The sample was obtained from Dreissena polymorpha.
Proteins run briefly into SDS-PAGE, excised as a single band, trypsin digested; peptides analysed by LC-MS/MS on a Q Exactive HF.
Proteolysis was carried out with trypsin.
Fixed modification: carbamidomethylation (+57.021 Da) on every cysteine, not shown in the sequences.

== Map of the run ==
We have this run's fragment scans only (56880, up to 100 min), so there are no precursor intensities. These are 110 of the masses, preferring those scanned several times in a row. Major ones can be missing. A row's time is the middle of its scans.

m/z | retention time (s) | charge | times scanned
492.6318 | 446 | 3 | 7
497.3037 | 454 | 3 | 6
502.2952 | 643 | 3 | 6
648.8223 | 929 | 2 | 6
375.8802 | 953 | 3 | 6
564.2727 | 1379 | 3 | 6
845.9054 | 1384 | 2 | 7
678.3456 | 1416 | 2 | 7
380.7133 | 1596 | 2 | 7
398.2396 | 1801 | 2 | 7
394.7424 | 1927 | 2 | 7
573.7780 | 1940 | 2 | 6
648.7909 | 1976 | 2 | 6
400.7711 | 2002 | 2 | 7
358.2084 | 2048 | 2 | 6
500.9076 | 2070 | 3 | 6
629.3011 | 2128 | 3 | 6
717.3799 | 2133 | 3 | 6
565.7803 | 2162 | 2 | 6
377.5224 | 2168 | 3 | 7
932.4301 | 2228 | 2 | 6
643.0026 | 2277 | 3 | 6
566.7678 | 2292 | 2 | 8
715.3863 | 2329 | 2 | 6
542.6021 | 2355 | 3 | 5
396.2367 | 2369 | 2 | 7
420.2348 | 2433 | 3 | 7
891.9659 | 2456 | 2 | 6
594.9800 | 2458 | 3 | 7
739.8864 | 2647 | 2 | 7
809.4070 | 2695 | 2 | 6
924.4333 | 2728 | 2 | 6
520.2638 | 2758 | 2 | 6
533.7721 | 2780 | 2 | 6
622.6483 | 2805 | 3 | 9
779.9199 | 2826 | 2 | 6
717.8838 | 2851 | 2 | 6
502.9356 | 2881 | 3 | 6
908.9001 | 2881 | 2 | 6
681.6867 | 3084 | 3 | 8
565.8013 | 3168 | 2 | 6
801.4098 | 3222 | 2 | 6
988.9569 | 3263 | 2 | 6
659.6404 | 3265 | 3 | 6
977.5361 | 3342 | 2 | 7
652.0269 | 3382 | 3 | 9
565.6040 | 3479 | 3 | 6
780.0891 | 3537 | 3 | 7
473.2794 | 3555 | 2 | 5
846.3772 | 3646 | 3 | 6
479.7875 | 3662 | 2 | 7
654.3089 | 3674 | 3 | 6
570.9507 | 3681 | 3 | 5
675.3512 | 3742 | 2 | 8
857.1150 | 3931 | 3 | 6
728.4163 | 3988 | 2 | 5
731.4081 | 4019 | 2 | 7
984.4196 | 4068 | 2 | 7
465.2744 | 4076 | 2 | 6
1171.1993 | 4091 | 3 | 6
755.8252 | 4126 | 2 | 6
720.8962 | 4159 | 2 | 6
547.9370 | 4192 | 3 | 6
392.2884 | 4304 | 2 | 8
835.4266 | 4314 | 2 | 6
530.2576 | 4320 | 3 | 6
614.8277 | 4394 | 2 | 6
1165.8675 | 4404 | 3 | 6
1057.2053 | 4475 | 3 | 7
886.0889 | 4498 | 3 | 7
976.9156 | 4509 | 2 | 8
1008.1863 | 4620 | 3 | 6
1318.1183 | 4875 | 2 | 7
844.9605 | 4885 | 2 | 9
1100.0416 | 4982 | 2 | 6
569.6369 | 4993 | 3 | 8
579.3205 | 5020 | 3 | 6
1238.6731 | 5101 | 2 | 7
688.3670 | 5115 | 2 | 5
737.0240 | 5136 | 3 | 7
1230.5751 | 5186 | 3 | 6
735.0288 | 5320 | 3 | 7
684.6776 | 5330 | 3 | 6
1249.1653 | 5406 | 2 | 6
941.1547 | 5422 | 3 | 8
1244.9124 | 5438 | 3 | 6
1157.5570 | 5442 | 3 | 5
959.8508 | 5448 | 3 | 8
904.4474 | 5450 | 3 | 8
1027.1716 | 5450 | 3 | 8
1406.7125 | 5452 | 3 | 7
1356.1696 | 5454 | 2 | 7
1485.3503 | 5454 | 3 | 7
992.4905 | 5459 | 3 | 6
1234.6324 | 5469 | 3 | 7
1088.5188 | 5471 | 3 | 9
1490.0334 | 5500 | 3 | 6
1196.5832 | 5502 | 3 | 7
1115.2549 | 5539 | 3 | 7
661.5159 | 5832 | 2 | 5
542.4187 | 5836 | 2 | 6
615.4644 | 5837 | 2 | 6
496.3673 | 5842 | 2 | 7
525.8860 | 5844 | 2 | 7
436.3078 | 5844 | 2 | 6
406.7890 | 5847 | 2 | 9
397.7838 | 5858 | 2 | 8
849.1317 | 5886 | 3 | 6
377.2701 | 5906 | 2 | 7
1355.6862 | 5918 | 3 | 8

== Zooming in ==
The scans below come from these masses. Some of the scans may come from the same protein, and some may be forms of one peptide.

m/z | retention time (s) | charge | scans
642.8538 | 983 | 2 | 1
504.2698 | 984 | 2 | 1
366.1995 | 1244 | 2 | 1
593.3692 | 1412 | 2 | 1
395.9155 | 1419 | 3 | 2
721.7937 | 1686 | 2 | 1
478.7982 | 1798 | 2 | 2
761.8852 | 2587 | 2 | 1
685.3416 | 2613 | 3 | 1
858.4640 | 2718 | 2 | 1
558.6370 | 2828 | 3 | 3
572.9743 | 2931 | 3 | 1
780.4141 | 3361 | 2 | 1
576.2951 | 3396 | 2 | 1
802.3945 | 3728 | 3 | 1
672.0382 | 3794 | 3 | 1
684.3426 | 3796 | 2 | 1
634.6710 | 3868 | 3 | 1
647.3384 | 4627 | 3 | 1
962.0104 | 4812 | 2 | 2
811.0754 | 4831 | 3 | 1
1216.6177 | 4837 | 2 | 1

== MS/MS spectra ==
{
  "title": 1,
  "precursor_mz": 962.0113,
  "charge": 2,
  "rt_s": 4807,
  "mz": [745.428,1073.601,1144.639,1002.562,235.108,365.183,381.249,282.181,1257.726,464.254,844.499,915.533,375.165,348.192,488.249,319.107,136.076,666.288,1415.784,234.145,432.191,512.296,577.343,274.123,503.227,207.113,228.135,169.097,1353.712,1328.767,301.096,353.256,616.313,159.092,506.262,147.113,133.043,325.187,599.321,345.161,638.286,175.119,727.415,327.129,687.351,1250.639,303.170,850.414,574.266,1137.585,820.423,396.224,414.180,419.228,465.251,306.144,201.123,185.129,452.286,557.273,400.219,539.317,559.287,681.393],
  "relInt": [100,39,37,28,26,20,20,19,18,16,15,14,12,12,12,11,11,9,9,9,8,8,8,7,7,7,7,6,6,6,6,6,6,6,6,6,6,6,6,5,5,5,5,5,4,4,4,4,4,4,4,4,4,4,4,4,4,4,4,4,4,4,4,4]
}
Likeliest peptide: YALCSALAASAVPALVMSK (prob. 0.99)
Marked peaks:
| m/z | ion |
|---|---|
| 133.043 | imm. C(cam) |
| 136.076 | imm. Y |
| 147.113 | y1 |
| 169.097 | internal PA |
| 185.129 | internal AL |
| 207.113 | a2 |
| 234.145 | y2 |
| 235.108 | b2 |
| 274.123 | internal LC |
| 282.181 | internal PAL |
| 301.096 | internal CSA-H2O |
| 319.107 | internal CSA |
| 345.161 | internal ALC |
| 348.192 | b3 |
| 365.183 | y3 |
| 381.249 | internal VPAL |
| 432.191 | internal ALCS |
| 464.254 | y4 |
| 577.343 | y5 |
| 599.321 | internal PALVMS |
| 666.288 | b6 |
| 727.415 | y7-H2O |
| 745.428 | y7 |
| 844.499 | y8 |
| 850.414 | b8 |
| 915.533 | y9 |
| 1002.562 | y10 |
| 1073.601 | y11 |
| 1144.639 | y12 |
| 1257.726 | y13 |
| 1328.767 | y14 |
| 1415.784 | y15 |

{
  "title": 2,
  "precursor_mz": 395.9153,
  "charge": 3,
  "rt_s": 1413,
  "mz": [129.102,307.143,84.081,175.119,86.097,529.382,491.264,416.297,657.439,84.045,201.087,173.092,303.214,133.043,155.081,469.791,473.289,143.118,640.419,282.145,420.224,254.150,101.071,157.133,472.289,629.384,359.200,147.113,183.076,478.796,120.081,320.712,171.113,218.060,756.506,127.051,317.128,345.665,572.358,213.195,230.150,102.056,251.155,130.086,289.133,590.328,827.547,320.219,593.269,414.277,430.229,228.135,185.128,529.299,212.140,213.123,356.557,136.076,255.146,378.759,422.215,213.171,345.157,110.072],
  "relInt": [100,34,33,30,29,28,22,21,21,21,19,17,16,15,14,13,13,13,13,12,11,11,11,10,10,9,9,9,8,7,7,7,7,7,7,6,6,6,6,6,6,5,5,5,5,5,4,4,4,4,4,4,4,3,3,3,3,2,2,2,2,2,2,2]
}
Likeliest peptide: TKEAVQLLKR (prob. 0.99)
Marked peaks:
| m/z | ion |
|---|---|
| 84.045 | imm. E-H2O |
| 84.081 | imm. K-NH3 |
| 86.097 | imm. L/I |
| 101.071 | imm. Q |
| 102.056 | imm. E |
| 175.119 | y1 |
| 212.140 | b2-H2O |
| 213.123 | b2-NH3 |
| 230.150 | b2 |
| 303.214 | y2 |
| 320.712 | y5-NH3++ |
| 378.759 | y6++ |
| 414.277 | y7++ |
| 416.297 | y3 |
| 430.229 | b4 |
| 469.791 | y8-H2O++ |
| 478.796 | y8++ |
| 529.299 | b5 |
| 529.382 | y4 |
| 640.419 | y5-NH3 |
| 657.439 | y5 |
| 756.506 | y6 |
| 827.547 | y7 |

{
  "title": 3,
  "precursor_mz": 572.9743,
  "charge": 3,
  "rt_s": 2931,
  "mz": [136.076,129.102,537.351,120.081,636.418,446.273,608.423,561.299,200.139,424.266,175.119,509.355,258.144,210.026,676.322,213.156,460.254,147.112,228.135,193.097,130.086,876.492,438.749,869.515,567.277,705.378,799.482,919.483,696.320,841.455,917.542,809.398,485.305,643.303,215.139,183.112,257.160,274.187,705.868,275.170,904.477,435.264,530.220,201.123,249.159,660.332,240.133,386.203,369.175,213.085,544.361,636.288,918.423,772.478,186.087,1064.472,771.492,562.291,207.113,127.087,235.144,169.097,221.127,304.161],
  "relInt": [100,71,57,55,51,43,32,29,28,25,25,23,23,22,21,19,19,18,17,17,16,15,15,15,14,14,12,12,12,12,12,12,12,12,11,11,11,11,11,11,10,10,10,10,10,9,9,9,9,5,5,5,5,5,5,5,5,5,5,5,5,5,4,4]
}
Likeliest peptide: RGPLIVYNQDN(+0.98)GLTR (prob. 0.99)
Marked peaks:
| m/z | ion |
|---|---|
| 136.076 | imm. Y |
| 175.119 | y1 |
| 424.266 | b4 |
| 446.273 | y4 |
| 509.355 | a5 |
| 537.351 | b5 |
| 561.299 | y5 |
| 608.423 | a6 |
| 636.418 | b6 |
| 676.322 | y6 |
| 799.482 | b7 |
| 918.423 | y8 |
| 1064.472 | y9-NH3 |

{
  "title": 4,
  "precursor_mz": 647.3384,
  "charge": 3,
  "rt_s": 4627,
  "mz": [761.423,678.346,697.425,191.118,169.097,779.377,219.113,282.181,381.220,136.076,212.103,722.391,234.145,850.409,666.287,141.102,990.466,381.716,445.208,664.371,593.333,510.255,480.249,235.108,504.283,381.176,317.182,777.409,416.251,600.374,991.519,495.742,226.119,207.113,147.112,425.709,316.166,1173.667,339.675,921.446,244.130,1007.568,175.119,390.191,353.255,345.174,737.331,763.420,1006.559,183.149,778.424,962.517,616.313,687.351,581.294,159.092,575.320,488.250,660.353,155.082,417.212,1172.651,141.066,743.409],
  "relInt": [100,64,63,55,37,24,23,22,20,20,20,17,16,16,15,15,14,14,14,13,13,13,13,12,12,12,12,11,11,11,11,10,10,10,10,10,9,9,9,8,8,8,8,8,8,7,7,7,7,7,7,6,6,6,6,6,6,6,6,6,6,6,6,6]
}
Likeliest peptide: YALCSALAASAVPALVM(+15.99)SK with an M+1 precursor (prob. 0.99)
Marked peaks:
| m/z | ion |
|---|---|
| 136.076 | imm. Y |
| 147.112 | y1 |
| 207.113 | a2 |
| 234.145 | y2 |
| 235.108 | b2 |
| 282.181 | internal PAL |
| 317.182 | y3-CH4SO |
| 381.176 | y3 |
| 416.251 | y4-CH4SO |
| 480.249 | y4 |
| 575.320 | y5-H2O |
| 593.333 | y5 |
| 600.374 | y6-CH4SO |
| 664.371 | y6 |
| 666.287 | b6 |
| 697.425 | y7-CH4SO |
| 743.409 | y7-H2O |
| 761.423 | y7 |
| 779.377 | b7 |
| 850.409 | b8 |
| 921.446 | b9 |
| 990.466 | b10-H2O |

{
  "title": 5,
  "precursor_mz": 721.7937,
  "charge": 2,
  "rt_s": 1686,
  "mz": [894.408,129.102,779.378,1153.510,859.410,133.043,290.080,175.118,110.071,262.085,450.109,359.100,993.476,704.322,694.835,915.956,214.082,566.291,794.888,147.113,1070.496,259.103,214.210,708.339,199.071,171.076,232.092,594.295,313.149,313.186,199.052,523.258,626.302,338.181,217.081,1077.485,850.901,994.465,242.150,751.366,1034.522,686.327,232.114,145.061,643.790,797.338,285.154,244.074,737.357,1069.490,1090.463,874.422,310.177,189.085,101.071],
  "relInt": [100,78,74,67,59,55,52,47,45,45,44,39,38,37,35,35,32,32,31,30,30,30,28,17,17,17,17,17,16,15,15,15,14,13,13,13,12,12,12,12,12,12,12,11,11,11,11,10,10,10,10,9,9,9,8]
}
Likeliest peptide: CECVDANAGQYR (prob. 0.99)
Marked peaks:
| m/z | ion |
|---|---|
| 101.071 | imm. Q |
| 133.043 | a1 |
| 175.118 | y1 |
| 262.085 | a2 |
| 290.080 | b2 |
| 338.181 | y2 |
| 450.109 | b3 |
| 523.258 | y4 |
| 594.295 | y5 |
| 708.339 | y6 |
| 779.378 | y7 |
| 894.408 | y8 |
| 993.476 | y9 |
| 1153.510 | y10 |

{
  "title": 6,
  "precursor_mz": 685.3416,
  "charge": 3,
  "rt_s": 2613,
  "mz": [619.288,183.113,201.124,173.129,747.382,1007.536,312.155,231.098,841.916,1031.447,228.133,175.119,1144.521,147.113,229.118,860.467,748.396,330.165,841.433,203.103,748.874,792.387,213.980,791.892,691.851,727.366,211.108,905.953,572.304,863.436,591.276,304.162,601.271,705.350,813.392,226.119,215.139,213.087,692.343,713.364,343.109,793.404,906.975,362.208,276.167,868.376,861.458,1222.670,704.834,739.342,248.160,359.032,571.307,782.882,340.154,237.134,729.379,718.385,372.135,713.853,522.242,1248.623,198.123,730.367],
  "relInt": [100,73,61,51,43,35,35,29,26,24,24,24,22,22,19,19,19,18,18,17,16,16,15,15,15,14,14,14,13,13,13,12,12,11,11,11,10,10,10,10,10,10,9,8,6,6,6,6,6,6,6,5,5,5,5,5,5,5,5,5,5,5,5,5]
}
Likeliest peptide: unassigned

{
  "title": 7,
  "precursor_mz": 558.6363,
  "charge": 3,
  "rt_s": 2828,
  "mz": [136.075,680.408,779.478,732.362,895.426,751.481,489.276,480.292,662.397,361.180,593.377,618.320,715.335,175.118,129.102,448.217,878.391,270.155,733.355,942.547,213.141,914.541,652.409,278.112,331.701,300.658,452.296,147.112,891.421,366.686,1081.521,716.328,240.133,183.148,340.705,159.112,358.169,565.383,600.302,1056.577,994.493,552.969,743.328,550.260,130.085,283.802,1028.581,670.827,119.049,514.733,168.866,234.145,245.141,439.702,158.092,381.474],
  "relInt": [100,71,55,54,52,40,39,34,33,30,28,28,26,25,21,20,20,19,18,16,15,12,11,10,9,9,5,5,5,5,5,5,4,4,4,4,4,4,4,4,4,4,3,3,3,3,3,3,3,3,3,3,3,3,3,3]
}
Likeliest peptide: (+42.01)-ARPLLSVYNEKGER (prob. 0.99)
Marked peaks:
| m/z | ion |
|---|---|
| 136.075 | imm. Y |
| 158.092 | y1-NH3 |
| 175.118 | y1 |
| 245.141 | y4++ |
| 270.155 | b2 |
| 278.112 | internal YN |
| 300.658 | y5-H2O++ |
| 331.701 | b6-H2O++ |
| 340.705 | b6++ |
| 358.169 | y6-NH3++ |
| 361.180 | y3 |
| 366.686 | y6++ |
| 439.702 | y7-NH3++ |
| 448.217 | y7++ |
| 452.296 | a4 |
| 480.292 | b4 |
| 489.276 | y4 |
| 565.383 | a5 |
| 593.377 | b5 |
| 600.302 | y5-H2O |
| 618.320 | y5 |
| 652.409 | a6 |
| 662.397 | b6-H2O |
| 680.408 | b6 |
| 715.335 | y6-NH3 |
| 732.362 | y6 |
| 751.481 | a7 |
| 779.478 | b7 |
| 878.391 | y7-NH3 |
| 895.426 | y7 |
| 914.541 | a8 |
| 942.547 | b8 |
| 994.493 | y8 |
| 1028.581 | a9 |
| 1056.577 | b9 |
| 1081.521 | y9 |

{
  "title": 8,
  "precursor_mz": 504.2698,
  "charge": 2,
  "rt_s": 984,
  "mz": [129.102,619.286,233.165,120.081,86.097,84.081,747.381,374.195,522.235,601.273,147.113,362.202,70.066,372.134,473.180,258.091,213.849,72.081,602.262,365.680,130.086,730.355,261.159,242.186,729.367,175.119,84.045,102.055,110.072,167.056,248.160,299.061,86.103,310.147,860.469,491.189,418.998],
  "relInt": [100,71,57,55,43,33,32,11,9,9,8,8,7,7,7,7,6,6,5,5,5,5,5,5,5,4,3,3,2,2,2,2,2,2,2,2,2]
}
Likeliest peptide: FIKPCNTK (prob. 0.99)
Marked peaks:
| m/z | ion |
|---|---|
| 70.066 | imm. P |
| 84.081 | imm. K-NH3 |
| 86.097 | imm. L/I |
| 120.081 | imm. F |
| 129.102 | y1-H2O |
| 130.086 | y1-NH3 |
| 147.113 | y1 |
| 233.165 | a2 |
| 242.186 | internal IK |
| 248.160 | y2 |
| 258.091 | internal PC |
| 261.159 | b2 |
| 310.147 | y5++ |
| 362.202 | y3 |
| 365.680 | y6-NH3++ |
| 372.134 | internal PCN |
| 374.195 | y6++ |
| 473.180 | internal PCNT |
| 522.235 | y4 |
| 601.273 | y5-H2O |
| 602.262 | y5-NH3 |
| 619.286 | y5 |
| 729.367 | y6-H2O |
| 730.355 | y6-NH3 |
| 747.381 | y6 |
| 860.469 | y7 |

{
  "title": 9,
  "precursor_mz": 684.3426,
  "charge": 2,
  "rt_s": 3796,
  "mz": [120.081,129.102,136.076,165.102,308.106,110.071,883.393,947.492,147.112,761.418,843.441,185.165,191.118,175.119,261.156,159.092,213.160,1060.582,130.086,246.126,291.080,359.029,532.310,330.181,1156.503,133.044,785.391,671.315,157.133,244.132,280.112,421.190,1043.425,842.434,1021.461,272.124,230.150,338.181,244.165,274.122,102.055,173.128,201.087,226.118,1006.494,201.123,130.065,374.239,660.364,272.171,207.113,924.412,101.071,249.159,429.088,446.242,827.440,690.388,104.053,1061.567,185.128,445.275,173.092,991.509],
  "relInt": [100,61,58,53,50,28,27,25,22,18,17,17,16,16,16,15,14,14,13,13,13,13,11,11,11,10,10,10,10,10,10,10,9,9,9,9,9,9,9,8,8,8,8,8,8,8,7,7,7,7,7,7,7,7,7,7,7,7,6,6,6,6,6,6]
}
Likeliest peptide: FCIWTQSAINK (prob. 0.99)
Marked peaks:
| m/z | ion |
|---|---|
| 101.071 | imm. Q |
| 120.081 | imm. F |
| 129.102 | y1-H2O |
| 130.086 | y1-NH3 |
| 133.044 | imm. C(cam) |
| 147.112 | y1 |
| 159.092 | imm. W |
| 244.132 | y2-NH3 |
| 261.156 | y2 |
| 280.112 | a2 |
| 308.106 | b2 |
| 374.239 | y3 |
| 421.190 | b3 |
| 445.275 | y4 |
| 532.310 | y5 |
| 660.364 | y6 |
| 761.418 | y7 |
| 947.492 | y8 |
| 1060.582 | y9 |

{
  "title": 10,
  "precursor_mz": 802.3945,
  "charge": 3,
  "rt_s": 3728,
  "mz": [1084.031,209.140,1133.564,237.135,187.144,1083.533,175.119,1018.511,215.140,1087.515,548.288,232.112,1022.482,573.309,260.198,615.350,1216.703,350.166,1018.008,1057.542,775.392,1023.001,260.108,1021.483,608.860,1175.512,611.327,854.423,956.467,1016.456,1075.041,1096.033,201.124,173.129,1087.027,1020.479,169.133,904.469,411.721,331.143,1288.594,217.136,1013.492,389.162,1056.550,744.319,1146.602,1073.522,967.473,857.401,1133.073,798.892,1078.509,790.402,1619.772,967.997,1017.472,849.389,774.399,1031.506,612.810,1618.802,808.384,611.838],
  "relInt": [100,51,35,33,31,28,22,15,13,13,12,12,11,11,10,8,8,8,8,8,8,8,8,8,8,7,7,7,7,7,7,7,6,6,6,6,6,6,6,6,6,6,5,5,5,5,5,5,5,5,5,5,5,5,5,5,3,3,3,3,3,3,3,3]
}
Likeliest peptide: CVAEHFLPNDEREESFAILK with an M+1 precursor (prob. 0.85) or something else (prob. 0.15)
Marked peaks:
| m/z | ion |
|---|---|
| 187.144 | y3++ |
| 232.112 | a2 |
| 260.108 | b2 |
| 260.198 | y2 |
| 331.143 | b3 |
| 611.327 | y10++ |
| 744.319 | b6 |
| 774.399 | y13++ |
| 857.401 | b7 |
| 904.469 | y15++ |
| 1016.456 | b17++ |

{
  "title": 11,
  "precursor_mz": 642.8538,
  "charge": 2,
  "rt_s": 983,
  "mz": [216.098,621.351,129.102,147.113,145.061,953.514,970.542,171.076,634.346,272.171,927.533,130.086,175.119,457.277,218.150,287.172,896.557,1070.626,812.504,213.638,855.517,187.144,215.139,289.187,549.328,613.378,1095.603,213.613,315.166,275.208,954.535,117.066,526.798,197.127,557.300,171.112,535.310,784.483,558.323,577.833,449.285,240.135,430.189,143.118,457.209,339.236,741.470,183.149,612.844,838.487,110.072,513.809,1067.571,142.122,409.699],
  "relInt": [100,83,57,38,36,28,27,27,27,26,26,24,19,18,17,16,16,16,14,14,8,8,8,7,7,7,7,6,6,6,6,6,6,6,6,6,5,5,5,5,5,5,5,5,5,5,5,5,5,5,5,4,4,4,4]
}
Likeliest peptide: SGAVDAK(+43.01)RPAAAK (prob. 0.85) or something else (prob. 0.15)
Marked peaks:
| m/z | ion |
|---|---|
| 117.066 | a2 |
| 129.102 | y1-H2O |
| 130.086 | y1-NH3 |
| 143.118 | internal AV-CO |
| 145.061 | b2 |
| 147.113 | y1 |
| 171.112 | internal AV |
| 216.098 | b3 |
| 218.150 | y2 |
| 240.135 | internal PAA |
| 287.172 | a4 |
| 289.187 | y3 |
| 315.166 | b4 |
| 430.189 | b5 |
| 457.277 | y5 |
| 526.798 | y10-NH3++ |
| 535.310 | y10++ |
| 613.378 | y6 |
| 634.346 | p-NH3++ |
| 784.483 | y7 |
| 838.487 | y8-NH3 |
| 855.517 | y8 |
| 953.514 | y9-NH3 |
| 970.542 | y9 |

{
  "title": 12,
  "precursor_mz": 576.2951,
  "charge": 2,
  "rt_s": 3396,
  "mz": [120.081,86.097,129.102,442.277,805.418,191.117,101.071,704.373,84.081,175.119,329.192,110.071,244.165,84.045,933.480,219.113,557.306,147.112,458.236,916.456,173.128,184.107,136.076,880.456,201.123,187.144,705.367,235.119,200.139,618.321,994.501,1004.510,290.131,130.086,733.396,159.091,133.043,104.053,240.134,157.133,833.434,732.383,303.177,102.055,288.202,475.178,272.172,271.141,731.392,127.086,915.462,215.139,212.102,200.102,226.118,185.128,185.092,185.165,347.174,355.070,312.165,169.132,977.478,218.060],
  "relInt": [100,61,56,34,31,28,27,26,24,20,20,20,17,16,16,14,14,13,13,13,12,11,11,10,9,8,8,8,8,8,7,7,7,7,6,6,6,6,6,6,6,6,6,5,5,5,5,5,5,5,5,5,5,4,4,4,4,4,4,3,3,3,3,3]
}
Likeliest peptide: FAQTFDIGPR (prob. 0.99)
Marked peaks:
| m/z | ion |
|---|---|
| 84.045 | imm. Q-NH3 |
| 86.097 | imm. L/I |
| 101.071 | imm. Q |
| 120.081 | imm. F |
| 175.119 | y1 |
| 191.117 | a2 |
| 200.102 | internal AQ |
| 219.113 | b2 |
| 272.172 | y2 |
| 312.165 | y3-NH3 |
| 329.192 | y3 |
| 347.174 | b3 |
| 442.277 | y4 |
| 458.236 | y8-H2O++ |
| 557.306 | y5 |
| 704.373 | y6 |
| 805.418 | y7 |
| 915.462 | y8-H2O |
| 916.456 | y8-NH3 |
| 933.480 | y8 |
| 977.478 | b9 |
| 1004.510 | y9 |

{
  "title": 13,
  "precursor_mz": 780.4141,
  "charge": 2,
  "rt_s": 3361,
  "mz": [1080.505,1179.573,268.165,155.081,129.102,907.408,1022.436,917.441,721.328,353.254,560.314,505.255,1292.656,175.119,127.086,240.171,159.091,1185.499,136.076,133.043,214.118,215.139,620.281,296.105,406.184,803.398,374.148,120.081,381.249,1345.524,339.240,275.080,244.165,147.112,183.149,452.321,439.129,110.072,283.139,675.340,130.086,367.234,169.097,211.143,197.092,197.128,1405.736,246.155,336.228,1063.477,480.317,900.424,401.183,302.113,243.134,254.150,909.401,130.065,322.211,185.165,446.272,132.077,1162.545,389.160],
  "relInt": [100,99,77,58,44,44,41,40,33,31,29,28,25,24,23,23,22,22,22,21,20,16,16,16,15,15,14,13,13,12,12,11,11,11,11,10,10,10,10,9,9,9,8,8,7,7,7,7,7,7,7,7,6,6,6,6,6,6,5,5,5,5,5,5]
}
Likeliest peptide: GPLIVYNQDNGLTR (prob. 0.99)
Marked peaks:
| m/z | ion |
|---|---|
| 127.086 | a2 |
| 136.076 | imm. Y |
| 155.081 | b2 |
| 175.119 | y1 |
| 183.149 | internal PL-CO |
| 197.128 | internal LT-H2O |
| 211.143 | internal PL |
| 215.139 | internal LT |
| 240.171 | a3 |
| 268.165 | b3 |
| 353.254 | a4 |
| 381.249 | b4 |
| 446.272 | y4 |
| 452.321 | a5 |
| 480.317 | b5 |
| 560.314 | y5 |
| 675.340 | y6 |
| 803.398 | y7 |
| 900.424 | y8-NH3 |
| 917.441 | y8 |
| 1063.477 | y9-NH3 |
| 1080.505 | y9 |
| 1162.545 | y10-NH3 |
| 1179.573 | y10 |
| 1292.656 | y11 |
| 1405.736 | y12 |

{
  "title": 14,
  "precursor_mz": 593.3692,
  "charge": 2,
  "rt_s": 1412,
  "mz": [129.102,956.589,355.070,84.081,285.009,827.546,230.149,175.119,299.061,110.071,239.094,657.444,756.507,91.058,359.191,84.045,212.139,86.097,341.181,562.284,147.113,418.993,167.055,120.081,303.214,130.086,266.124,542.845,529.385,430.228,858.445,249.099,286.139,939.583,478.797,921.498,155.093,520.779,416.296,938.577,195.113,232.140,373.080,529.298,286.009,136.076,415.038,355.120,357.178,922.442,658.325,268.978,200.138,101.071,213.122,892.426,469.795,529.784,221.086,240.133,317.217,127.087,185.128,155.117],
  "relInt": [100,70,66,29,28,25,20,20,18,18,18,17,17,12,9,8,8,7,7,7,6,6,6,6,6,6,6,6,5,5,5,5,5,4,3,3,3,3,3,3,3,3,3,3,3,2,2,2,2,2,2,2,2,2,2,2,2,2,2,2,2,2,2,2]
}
The same neutral mass as scan 2, in a different charge state and at about the same time. The peaks in common include scan 2's y1, y2, y3, y4, y5, y6, y7 and y8++.
Likeliest peptide: TKEAVQLLKR (prob. 0.99)
Marked peaks:
| m/z | ion |
|---|---|
| 84.045 | imm. E-H2O |
| 84.081 | imm. K-NH3 |
| 86.097 | imm. L/I |
| 101.071 | imm. Q |
| 175.119 | y1 |
| 212.139 | b2-H2O |
| 213.122 | b2-NH3 |
| 230.149 | b2 |
| 303.214 | y2 |
| 341.181 | b3-H2O |
| 359.191 | b3 |
| 416.296 | y3 |
| 430.228 | b4 |
| 469.795 | y8-H2O++ |
| 478.797 | y8++ |
| 529.298 | b5 |
| 529.385 | y4 |
| 542.845 | y9++ |
| 657.444 | y5 |
| 756.507 | y6 |
| 827.546 | y7 |
| 938.577 | y8-H2O |
| 956.589 | y8 |

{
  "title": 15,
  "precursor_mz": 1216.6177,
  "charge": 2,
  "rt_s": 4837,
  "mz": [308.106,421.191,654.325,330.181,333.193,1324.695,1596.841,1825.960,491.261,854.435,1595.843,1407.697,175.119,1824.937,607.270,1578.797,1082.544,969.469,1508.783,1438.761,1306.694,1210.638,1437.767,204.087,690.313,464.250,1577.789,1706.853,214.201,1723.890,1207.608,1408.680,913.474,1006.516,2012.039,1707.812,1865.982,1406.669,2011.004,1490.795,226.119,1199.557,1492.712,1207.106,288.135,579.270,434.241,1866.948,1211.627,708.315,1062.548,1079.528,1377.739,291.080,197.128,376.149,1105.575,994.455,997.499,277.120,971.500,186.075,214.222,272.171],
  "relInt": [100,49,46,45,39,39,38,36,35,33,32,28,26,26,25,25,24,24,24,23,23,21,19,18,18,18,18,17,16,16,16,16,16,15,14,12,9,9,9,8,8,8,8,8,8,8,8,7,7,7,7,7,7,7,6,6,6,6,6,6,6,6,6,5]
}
Likeliest peptide: FCIWTQSAINKLDSIYGTWK with an M+1 precursor (prob. 0.99)
Marked peaks:
| m/z | ion |
|---|---|
| 288.135 | internal WT |
| 308.106 | b2 |
| 333.193 | y2 |
| 421.191 | b3 |
| 434.241 | y3 |
| 491.261 | y4 |
| 607.270 | b4 |
| 654.325 | y5 |
| 690.313 | b5-H2O |
| 708.315 | b5 |
| 854.435 | y7 |
| 969.469 | y8 |
| 994.455 | b8 |
| 997.499 | y17-NH3++ |
| 1062.548 | y18++ |
| 1082.544 | y9 |
| 1207.106 | p-H2O++ |
| 1207.608 | p-NH3++ |
| 1210.638 | y10 |
| 1306.694 | y11-H2O |
| 1324.695 | y11 |
| 1437.767 | y12 |
| 1438.761 | y12 iso1 |
| 1490.795 | y13-H2O |
| 1508.783 | y13 |
| 1577.789 | b13 |
| 1578.797 | y14-NH3 |
| 1595.843 | y14 |
| 1596.841 | y14 iso1 |
| 1706.853 | y15-NH3 |
| 1723.890 | y15 |
| 1824.937 | y16 |
| 2011.004 | y17 |

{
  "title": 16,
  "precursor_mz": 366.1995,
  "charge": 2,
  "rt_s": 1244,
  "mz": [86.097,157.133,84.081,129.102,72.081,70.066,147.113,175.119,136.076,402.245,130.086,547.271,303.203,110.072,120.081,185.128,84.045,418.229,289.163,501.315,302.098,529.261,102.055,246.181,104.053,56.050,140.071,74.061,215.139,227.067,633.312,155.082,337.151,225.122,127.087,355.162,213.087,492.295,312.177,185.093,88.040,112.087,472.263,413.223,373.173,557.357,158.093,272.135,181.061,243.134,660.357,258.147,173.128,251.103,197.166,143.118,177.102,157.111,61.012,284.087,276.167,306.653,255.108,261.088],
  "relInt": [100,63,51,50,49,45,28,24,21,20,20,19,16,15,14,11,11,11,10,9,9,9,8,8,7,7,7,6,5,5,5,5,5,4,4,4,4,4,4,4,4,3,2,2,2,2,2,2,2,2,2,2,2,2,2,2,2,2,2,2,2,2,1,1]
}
Likeliest peptide: ALEDGVK (prob. 0.99)
Marked peaks:
| m/z | ion |
|---|---|
| 72.081 | imm. V |
| 84.045 | imm. E-H2O |
| 84.081 | imm. K-NH3 |
| 86.097 | imm. L/I |
| 88.040 | imm. D |
| 102.055 | imm. E |
| 129.102 | y1-H2O |
| 130.086 | y1-NH3 |
| 147.113 | y1 |
| 157.133 | a2 |
| 185.128 | b2 |
| 215.139 | internal LE-CO |
| 225.122 | internal LE-H2O |
| 243.134 | internal LE |
| 246.181 | y2 |
| 284.087 | internal EDG-H2O |
| 302.098 | internal EDG |
| 303.203 | y3 |
| 418.229 | y4 |
| 529.261 | y5-H2O |
| 547.271 | y5 |
| 660.357 | y6 |

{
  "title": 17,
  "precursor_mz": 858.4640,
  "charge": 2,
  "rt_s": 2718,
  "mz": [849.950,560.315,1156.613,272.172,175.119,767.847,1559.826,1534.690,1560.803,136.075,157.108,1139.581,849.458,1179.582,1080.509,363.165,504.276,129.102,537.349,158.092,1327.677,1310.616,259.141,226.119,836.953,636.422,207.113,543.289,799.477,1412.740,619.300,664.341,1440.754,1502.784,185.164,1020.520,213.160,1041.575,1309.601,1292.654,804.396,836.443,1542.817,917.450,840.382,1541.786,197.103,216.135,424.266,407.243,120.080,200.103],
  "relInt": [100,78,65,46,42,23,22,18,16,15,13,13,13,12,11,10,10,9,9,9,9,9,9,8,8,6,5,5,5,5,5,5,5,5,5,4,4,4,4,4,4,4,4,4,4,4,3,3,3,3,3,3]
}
Relative to scan 3, the neutral mass is about 0.99 Da lighter. Recurring here: that scan's b4, b5, b6, b7 and y1. Shifted by that mass: scan 3's y5 to 560.315, y8 to 917.450.
Likeliest peptide: RGPLIVYNQDNGLTR (prob. 0.99)
Marked peaks:
| m/z | ion |
|---|---|
| 136.075 | imm. Y |
| 157.108 | y1-H2O |
| 158.092 | y1-NH3 |
| 175.119 | y1 |
| 185.164 | internal IV-CO |
| 197.103 | b2-NH3 |
| 213.160 | internal IV |
| 259.141 | y2-NH3 |
| 407.243 | b4-NH3 |
| 424.266 | b4 |
| 537.349 | b5 |
| 543.289 | y5-NH3 |
| 560.315 | y5 |
| 636.422 | b6 |
| 664.341 | b12++ |
| 799.477 | b7 |
| 849.458 | p-H2O++ |
| 849.950 | p-NH3++ |
| 917.450 | y8 |
| 1041.575 | b9 |
| 1080.509 | y9 |
| 1139.581 | b10-NH3 |
| 1156.613 | b10 |
| 1179.582 | y10 |
| 1292.654 | y11 |
| 1327.677 | b12 |
| 1440.754 | b13 |
| 1502.784 | y13 |
| 1541.786 | b14 |
| 1542.817 | y14-NH3 |
| 1559.826 | y14 |

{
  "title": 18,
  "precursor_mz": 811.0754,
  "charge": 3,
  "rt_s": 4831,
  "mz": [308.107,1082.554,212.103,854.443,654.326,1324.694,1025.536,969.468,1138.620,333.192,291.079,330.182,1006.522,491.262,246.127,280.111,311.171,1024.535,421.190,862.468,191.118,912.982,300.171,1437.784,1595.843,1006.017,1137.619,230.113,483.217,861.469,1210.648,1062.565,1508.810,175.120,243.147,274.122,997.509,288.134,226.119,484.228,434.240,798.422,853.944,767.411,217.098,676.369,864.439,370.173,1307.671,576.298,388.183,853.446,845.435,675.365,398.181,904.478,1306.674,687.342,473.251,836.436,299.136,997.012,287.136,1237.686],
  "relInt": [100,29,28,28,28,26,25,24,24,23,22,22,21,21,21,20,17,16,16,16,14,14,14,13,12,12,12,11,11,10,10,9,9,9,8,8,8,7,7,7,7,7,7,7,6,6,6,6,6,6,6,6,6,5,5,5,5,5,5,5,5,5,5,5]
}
Compared with scan 9, this peptide measures about 1063.53 Da heavier. Recurring here: scan 9's b2 and b3. Shifted by that mass: that scan's y1 to 1210.648 (y10 here), y2 to 1324.694 (y11 here), y3 to 1437.784 (y12 here), y4 to 1508.810 (y13 here), y5 to 1595.843 (y14 here).
Likeliest peptide: FCIWTQSAINKLDSIYGTWK (prob. 0.99)
Marked peaks:
| m/z | ion |
|---|---|
| 212.103 | internal TQ-H2O |
| 230.113 | internal TQ |
| 243.147 | internal NK |
| 246.127 | internal CI-CO |
| 274.122 | internal CI |
| 280.111 | a2 |
| 287.136 | internal QSA |
| 288.134 | internal WT |
| 300.171 | internal IW |
| 308.107 | b2 |
| 333.192 | y2 |
| 388.183 | internal TQSA |
| 421.190 | b3 |
| 434.240 | y3 |
| 473.251 | y4-H2O |
| 491.262 | y4 |
| 654.326 | y5 |
| 767.411 | y6 |
| 798.422 | y14++ |
| 836.436 | y7-H2O |
| 853.446 | y15-H2O++ |
| 853.944 | y15-NH3++ |
| 854.443 | y7 |
| 912.982 | y16++ |
| 969.468 | y8 |
| 997.012 | y17-H2O++ |
| 997.509 | y17-NH3++ |
| 1006.017 | y17++ |
| 1006.522 | y17++ iso1 |
| 1062.565 | y18++ |
| 1082.554 | y9 |
| 1210.648 | y10 |
| 1306.674 | y11-H2O |
| 1307.671 | y11-NH3 |
| 1324.694 | y11 |
| 1437.784 | y12 |
| 1508.810 | y13 |
| 1595.843 | y14 |

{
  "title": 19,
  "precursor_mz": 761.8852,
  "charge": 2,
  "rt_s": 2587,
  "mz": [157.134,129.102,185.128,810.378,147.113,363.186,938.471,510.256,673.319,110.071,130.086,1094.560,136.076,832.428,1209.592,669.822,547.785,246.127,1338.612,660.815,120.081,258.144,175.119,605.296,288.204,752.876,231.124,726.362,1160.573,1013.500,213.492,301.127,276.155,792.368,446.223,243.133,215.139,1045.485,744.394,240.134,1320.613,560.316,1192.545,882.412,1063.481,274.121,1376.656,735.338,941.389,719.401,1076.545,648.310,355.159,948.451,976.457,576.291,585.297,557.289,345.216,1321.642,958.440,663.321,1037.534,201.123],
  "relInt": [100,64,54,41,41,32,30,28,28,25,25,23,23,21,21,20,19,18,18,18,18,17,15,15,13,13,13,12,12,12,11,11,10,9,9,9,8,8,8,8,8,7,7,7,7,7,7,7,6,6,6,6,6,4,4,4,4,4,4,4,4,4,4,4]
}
Against scan 16, the neutral mass is about 791.37 Da heavier. Shared peaks include that scan's b2 and y1. Moved by the same mass: that scan's y2 to 1037.534 (y8 here), y3 to 1094.560 (y9 here), y4 to 1209.592 (y10 here).
Likeliest peptide: ALEDGVKHYFSEK (prob. 0.90)
Marked peaks:
| m/z | ion |
|---|---|
| 110.071 | imm. H |
| 120.081 | imm. F |
| 129.102 | y1-H2O |
| 130.086 | y1-NH3 |
| 136.076 | imm. Y |
| 147.113 | y1 |
| 157.134 | a2 |
| 185.128 | b2 |
| 215.139 | internal LE-CO |
| 243.133 | internal LE |
| 258.144 | y2-H2O |
| 276.155 | y2 |
| 301.127 | internal HY |
| 363.186 | y3 |
| 510.256 | y4 |
| 547.785 | y9++ |
| 576.291 | internal KHYF |
| 585.297 | b6 |
| 605.296 | y10++ |
| 660.815 | y11-H2O++ |
| 669.822 | y11++ |
| 673.319 | y5 |
| 726.362 | y12++ |
| 752.876 | p-H2O++ |
| 792.368 | y6-H2O |
| 810.378 | y6 |
| 832.428 | b8-H2O |
| 938.471 | y7 |
| 1013.500 | b9 |
| 1037.534 | y8 |
| 1076.545 | y9-H2O |
| 1094.560 | y9 |
| 1160.573 | b10 |
| 1209.592 | y10 |
| 1320.613 | y11-H2O |
| 1376.656 | b12 |

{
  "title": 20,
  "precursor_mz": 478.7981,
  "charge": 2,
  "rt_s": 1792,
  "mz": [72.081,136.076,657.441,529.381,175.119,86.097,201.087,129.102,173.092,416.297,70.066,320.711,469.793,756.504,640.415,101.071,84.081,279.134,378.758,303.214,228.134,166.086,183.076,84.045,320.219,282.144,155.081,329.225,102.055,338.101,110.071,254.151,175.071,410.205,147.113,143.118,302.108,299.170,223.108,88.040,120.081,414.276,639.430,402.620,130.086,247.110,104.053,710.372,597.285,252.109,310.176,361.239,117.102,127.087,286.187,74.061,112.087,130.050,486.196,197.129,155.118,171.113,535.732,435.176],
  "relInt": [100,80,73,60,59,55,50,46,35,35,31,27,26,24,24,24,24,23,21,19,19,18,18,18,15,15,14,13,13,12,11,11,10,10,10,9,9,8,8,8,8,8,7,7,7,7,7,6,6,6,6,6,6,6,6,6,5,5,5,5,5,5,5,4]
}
Relative to scan 14, the neutral mass is about 229.14 Da lighter. The peaks in common include that scan's y1, y2, y3, y4, y5 and y6. Shifted by that mass: scan 14's b4 to 201.087 (b2 here).
Likeliest peptide: EAVQLLKR (prob. 0.99)
Marked peaks:
| m/z | ion |
|---|---|
| 72.081 | imm. V |
| 84.045 | imm. E-H2O |
| 84.081 | imm. K-NH3 |
| 86.097 | imm. L/I |
| 101.071 | imm. Q |
| 102.055 | a1 |
| 112.087 | imm. R-NH3 |
| 143.118 | internal AV-CO |
| 171.113 | internal AV |
| 173.092 | a2 |
| 175.119 | y1 |
| 183.076 | b2-H2O |
| 201.087 | b2 |
| 228.134 | internal VQ |
| 282.144 | b3-H2O |
| 286.187 | y2-NH3 |
| 299.170 | internal AVQ |
| 303.214 | y2 |
| 320.711 | y5-NH3++ |
| 329.225 | y5++ |
| 378.758 | y6++ |
| 410.205 | b4-H2O |
| 414.276 | y7++ |
| 416.297 | y3 |
| 469.793 | p-H2O++ |
| 529.381 | y4 |
| 640.415 | y5-NH3 |
| 657.441 | y5 |
| 756.504 | y6 |

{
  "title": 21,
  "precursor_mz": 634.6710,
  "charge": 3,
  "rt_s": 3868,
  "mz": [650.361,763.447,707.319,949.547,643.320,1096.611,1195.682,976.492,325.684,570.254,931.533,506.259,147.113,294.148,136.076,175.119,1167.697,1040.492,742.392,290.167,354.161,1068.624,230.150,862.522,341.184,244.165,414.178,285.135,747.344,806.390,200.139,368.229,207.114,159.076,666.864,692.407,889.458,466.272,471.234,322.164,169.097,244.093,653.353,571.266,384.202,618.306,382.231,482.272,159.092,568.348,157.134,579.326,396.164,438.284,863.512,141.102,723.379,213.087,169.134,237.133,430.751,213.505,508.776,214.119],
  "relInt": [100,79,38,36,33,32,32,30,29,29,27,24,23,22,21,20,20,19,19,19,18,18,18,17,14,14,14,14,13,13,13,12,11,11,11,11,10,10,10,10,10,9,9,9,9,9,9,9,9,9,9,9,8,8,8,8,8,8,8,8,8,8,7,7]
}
Likeliest peptide: APIRPDIVSFVHFEM(+15.99)K (prob. 0.99)
Marked peaks:
| m/z | ion |
|---|---|
| 141.102 | a2 |
| 147.113 | y1 |
| 169.097 | b2 |
| 213.087 | internal PD |
| 230.150 | y2-CH4SO |
| 237.133 | internal VH |
| 285.135 | internal HF |
| 294.148 | y2 |
| 322.164 | y5-CH4SO++ |
| 325.684 | b6++ |
| 354.161 | y5++ |
| 382.231 | b7++ |
| 384.202 | internal FVH |
| 396.164 | internal HFE-H2O |
| 414.178 | internal HFE |
| 438.284 | b4 |
| 466.272 | b9-H2O++ |
| 471.234 | internal SFVH |
| 482.272 | internal IRPD |
| 506.259 | y4-CH4SO |
| 570.254 | y4 |
| 579.326 | internal PIRPD |
| 618.306 | y10-NH3++ |
| 643.320 | y5-CH4SO |
| 650.361 | b6 |
| 666.864 | b12++ |
| 692.407 | internal PIRPDI |
| 707.319 | y5 |
| 742.392 | y6-CH4SO |
| 763.447 | b7 |
| 806.390 | y6 |
| 862.522 | b8 |
| 889.458 | y7-CH4SO |
| 931.533 | b9-H2O |
| 949.547 | b9 |
| 976.492 | y8-CH4SO |
| 1040.492 | y8 |
| 1068.624 | a10 |
| 1096.611 | b10 |
| 1195.682 | b11 |

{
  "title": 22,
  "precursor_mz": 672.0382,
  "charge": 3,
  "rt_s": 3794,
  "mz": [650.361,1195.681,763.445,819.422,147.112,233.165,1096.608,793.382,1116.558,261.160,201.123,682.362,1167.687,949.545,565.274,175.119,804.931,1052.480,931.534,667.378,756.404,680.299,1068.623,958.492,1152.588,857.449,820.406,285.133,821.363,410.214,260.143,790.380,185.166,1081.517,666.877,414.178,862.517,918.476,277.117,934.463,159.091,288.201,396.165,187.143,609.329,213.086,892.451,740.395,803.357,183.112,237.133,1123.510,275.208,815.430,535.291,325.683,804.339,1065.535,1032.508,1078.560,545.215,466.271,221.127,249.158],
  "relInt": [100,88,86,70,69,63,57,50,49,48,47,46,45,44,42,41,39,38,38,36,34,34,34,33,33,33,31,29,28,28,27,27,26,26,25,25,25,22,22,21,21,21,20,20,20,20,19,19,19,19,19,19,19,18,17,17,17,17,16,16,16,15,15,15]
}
Compared with scan 21, this peptide measures about 112.10 Da heavier. Recurring here: that scan's b6++, b7, b8, b9, b10, b11, b12++ and y1. Moved by the same mass, divided by the ion's charge: that scan's y4 to 682.362 (y5 here), y5 to 819.422 (y6 here), y5++ to 410.214 (y6++ here), y6 to 918.476 (y7 here), y8 to 1152.588 (y9 here).
Likeliest peptide: APIRPDIVSFVHFEMKK (prob. 0.99)
Marked peaks:
| m/z | ion |
|---|---|
| 147.112 | y1 |
| 213.086 | internal PD |
| 237.133 | internal VH |
| 260.143 | internal MK |
| 275.208 | y2 |
| 277.117 | internal FE |
| 285.133 | internal HF |
| 325.683 | b6++ |
| 396.165 | internal HFE-H2O |
| 410.214 | y6++ |
| 414.178 | internal HFE |
| 466.271 | b9-H2O++ |
| 535.291 | y4 |
| 545.215 | internal HFEM |
| 650.361 | b6 |
| 666.877 | b12++ |
| 667.378 | b12++ iso1 |
| 682.362 | y5 |
| 740.395 | b13++ |
| 763.445 | b7 |
| 804.931 | b14++ |
| 819.422 | y6 |
| 862.517 | b8 |
| 918.476 | y7 |
| 931.534 | b9-H2O |
| 949.545 | b9 |
| 1065.535 | y8 |
| 1068.623 | a10 |
| 1096.608 | b10 |
| 1152.588 | y9 |
| 1167.687 | a11 |
| 1195.681 | b11 |
Further peaks fit a co-eluting peptide: RYPGGSTAFDAVIDGTTMR (3+), giving y1 175.119, y5 565.274, y6 680.299, b8 790.380, y7 793.382, y8 892.451, b10 1052.480, b11 1123.510

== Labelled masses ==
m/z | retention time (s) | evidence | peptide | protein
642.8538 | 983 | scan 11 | SGAVDAK(+43.01)RPAAAK | Large ribosomal subunit protein uL4 C-terminal domain-containing protein (A0A9D4QJX5)
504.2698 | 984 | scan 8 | FIKPCNTK | Tetraspanin (A0A9D4K2K8)
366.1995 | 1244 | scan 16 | ALEDGVK | Tetraspanin (A0A9D4K2K8)
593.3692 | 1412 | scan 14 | TKEAVQLLKR | Large ribosomal subunit protein uL4 C-terminal domain-containing protein (A0A9D4QJX5)
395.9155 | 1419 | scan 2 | TKEAVQLLKR | Large ribosomal subunit protein uL4 C-terminal domain-containing protein (A0A9D4QJX5)
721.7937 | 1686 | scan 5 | CECVDANAGQYR | Uncharacterized protein (A0A9D4E9N2)
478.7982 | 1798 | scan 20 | EAVQLLKR | Large ribosomal subunit protein uL4 C-terminal domain-containing protein (A0A9D4QJX5)
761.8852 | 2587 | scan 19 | ALEDGVKHYFSEK | Tetraspanin (A0A9D4K2K8)
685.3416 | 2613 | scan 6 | no label | -
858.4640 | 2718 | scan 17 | RGPLIVYNQDNGLTR | Large ribosomal subunit protein uL4 C-terminal domain-containing protein (A0A9D4QJX5)
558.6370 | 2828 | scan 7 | (+42.01)-ARPLLSVYNEKGER | Large ribosomal subunit protein uL4 C-terminal domain-containing protein (A0A9D4QJX5)
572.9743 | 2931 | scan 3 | RGPLIVYNQDN(+0.98)GLTR | Large ribosomal subunit protein uL4 C-terminal domain-containing protein (A0A9D4QJX5)
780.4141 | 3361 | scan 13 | GPLIVYNQDNGLTR | Large ribosomal subunit protein uL4 C-terminal domain-containing protein (A0A9D4QJX5)
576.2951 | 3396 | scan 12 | FAQTFDIGPR | Uncharacterized protein (A0A9D4E9N2)
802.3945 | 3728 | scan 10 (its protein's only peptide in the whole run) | CVAEHFLPNDEREESFAILK with an M+1 precursor | RNA-polymerase II-associated protein 3-like C-terminal domain-containing protein (A0A9D4HER0) (rests on one peptide)
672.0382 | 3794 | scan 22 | APIRPDIVSFVHFEMKK | Large ribosomal subunit protein uL4 C-terminal domain-containing protein (A0A9D4QJX5)
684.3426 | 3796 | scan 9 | FCIWTQSAINK | Large ribosomal subunit protein uL4 C-terminal domain-containing protein (A0A9D4QJX5)
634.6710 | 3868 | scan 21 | APIRPDIVSFVHFEM(+15.99)K | Large ribosomal subunit protein uL4 C-terminal domain-containing protein (A0A9D4QJX5)
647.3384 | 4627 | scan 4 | YALCSALAASAVPALVM(+15.99)SK with an M+1 precursor | Large ribosomal subunit protein uL4 C-terminal domain-containing protein (A0A9D4QJX5)
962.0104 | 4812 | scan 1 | YALCSALAASAVPALVMSK | Large ribosomal subunit protein uL4 C-terminal domain-containing protein (A0A9D4QJX5)
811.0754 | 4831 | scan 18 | FCIWTQSAINKLDSIYGTWK | Large ribosomal subunit protein uL4 C-terminal domain-containing protein (A0A9D4QJX5)
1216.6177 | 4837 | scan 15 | FCIWTQSAINKLDSIYGTWK with an M+1 precursor | Large ribosomal subunit protein uL4 C-terminal domain-containing protein (A0A9D4QJX5)

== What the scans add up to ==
- Scans 1, 2, 3, 4, 7, 9, 11, 13, 14, 15, 17, 18, 20, 21 and 22: 11 peptides of Large ribosomal subunit protein uL4 C-terminal domain-containing protein (DPMN_106586, A0A9D4QJX5). These scans cover residues 2-15, 28-44, 120-138, 162-171, 203-217, 247-266 and 349-361 of its 382 residues.
- Scans 5 and 12: 2 peptides of Uncharacterized protein (DPMN_176532, A0A9D4E9N2). These scans cover residues 61-70 and 1482-1493 of its 1687 residues.
- Scans 8, 16 and 19: 3 peptides of Tetraspanin (DPMN_049050, A0A9D4K2K8). These scans cover residues 122-134 and 173-180 of its 222 residues.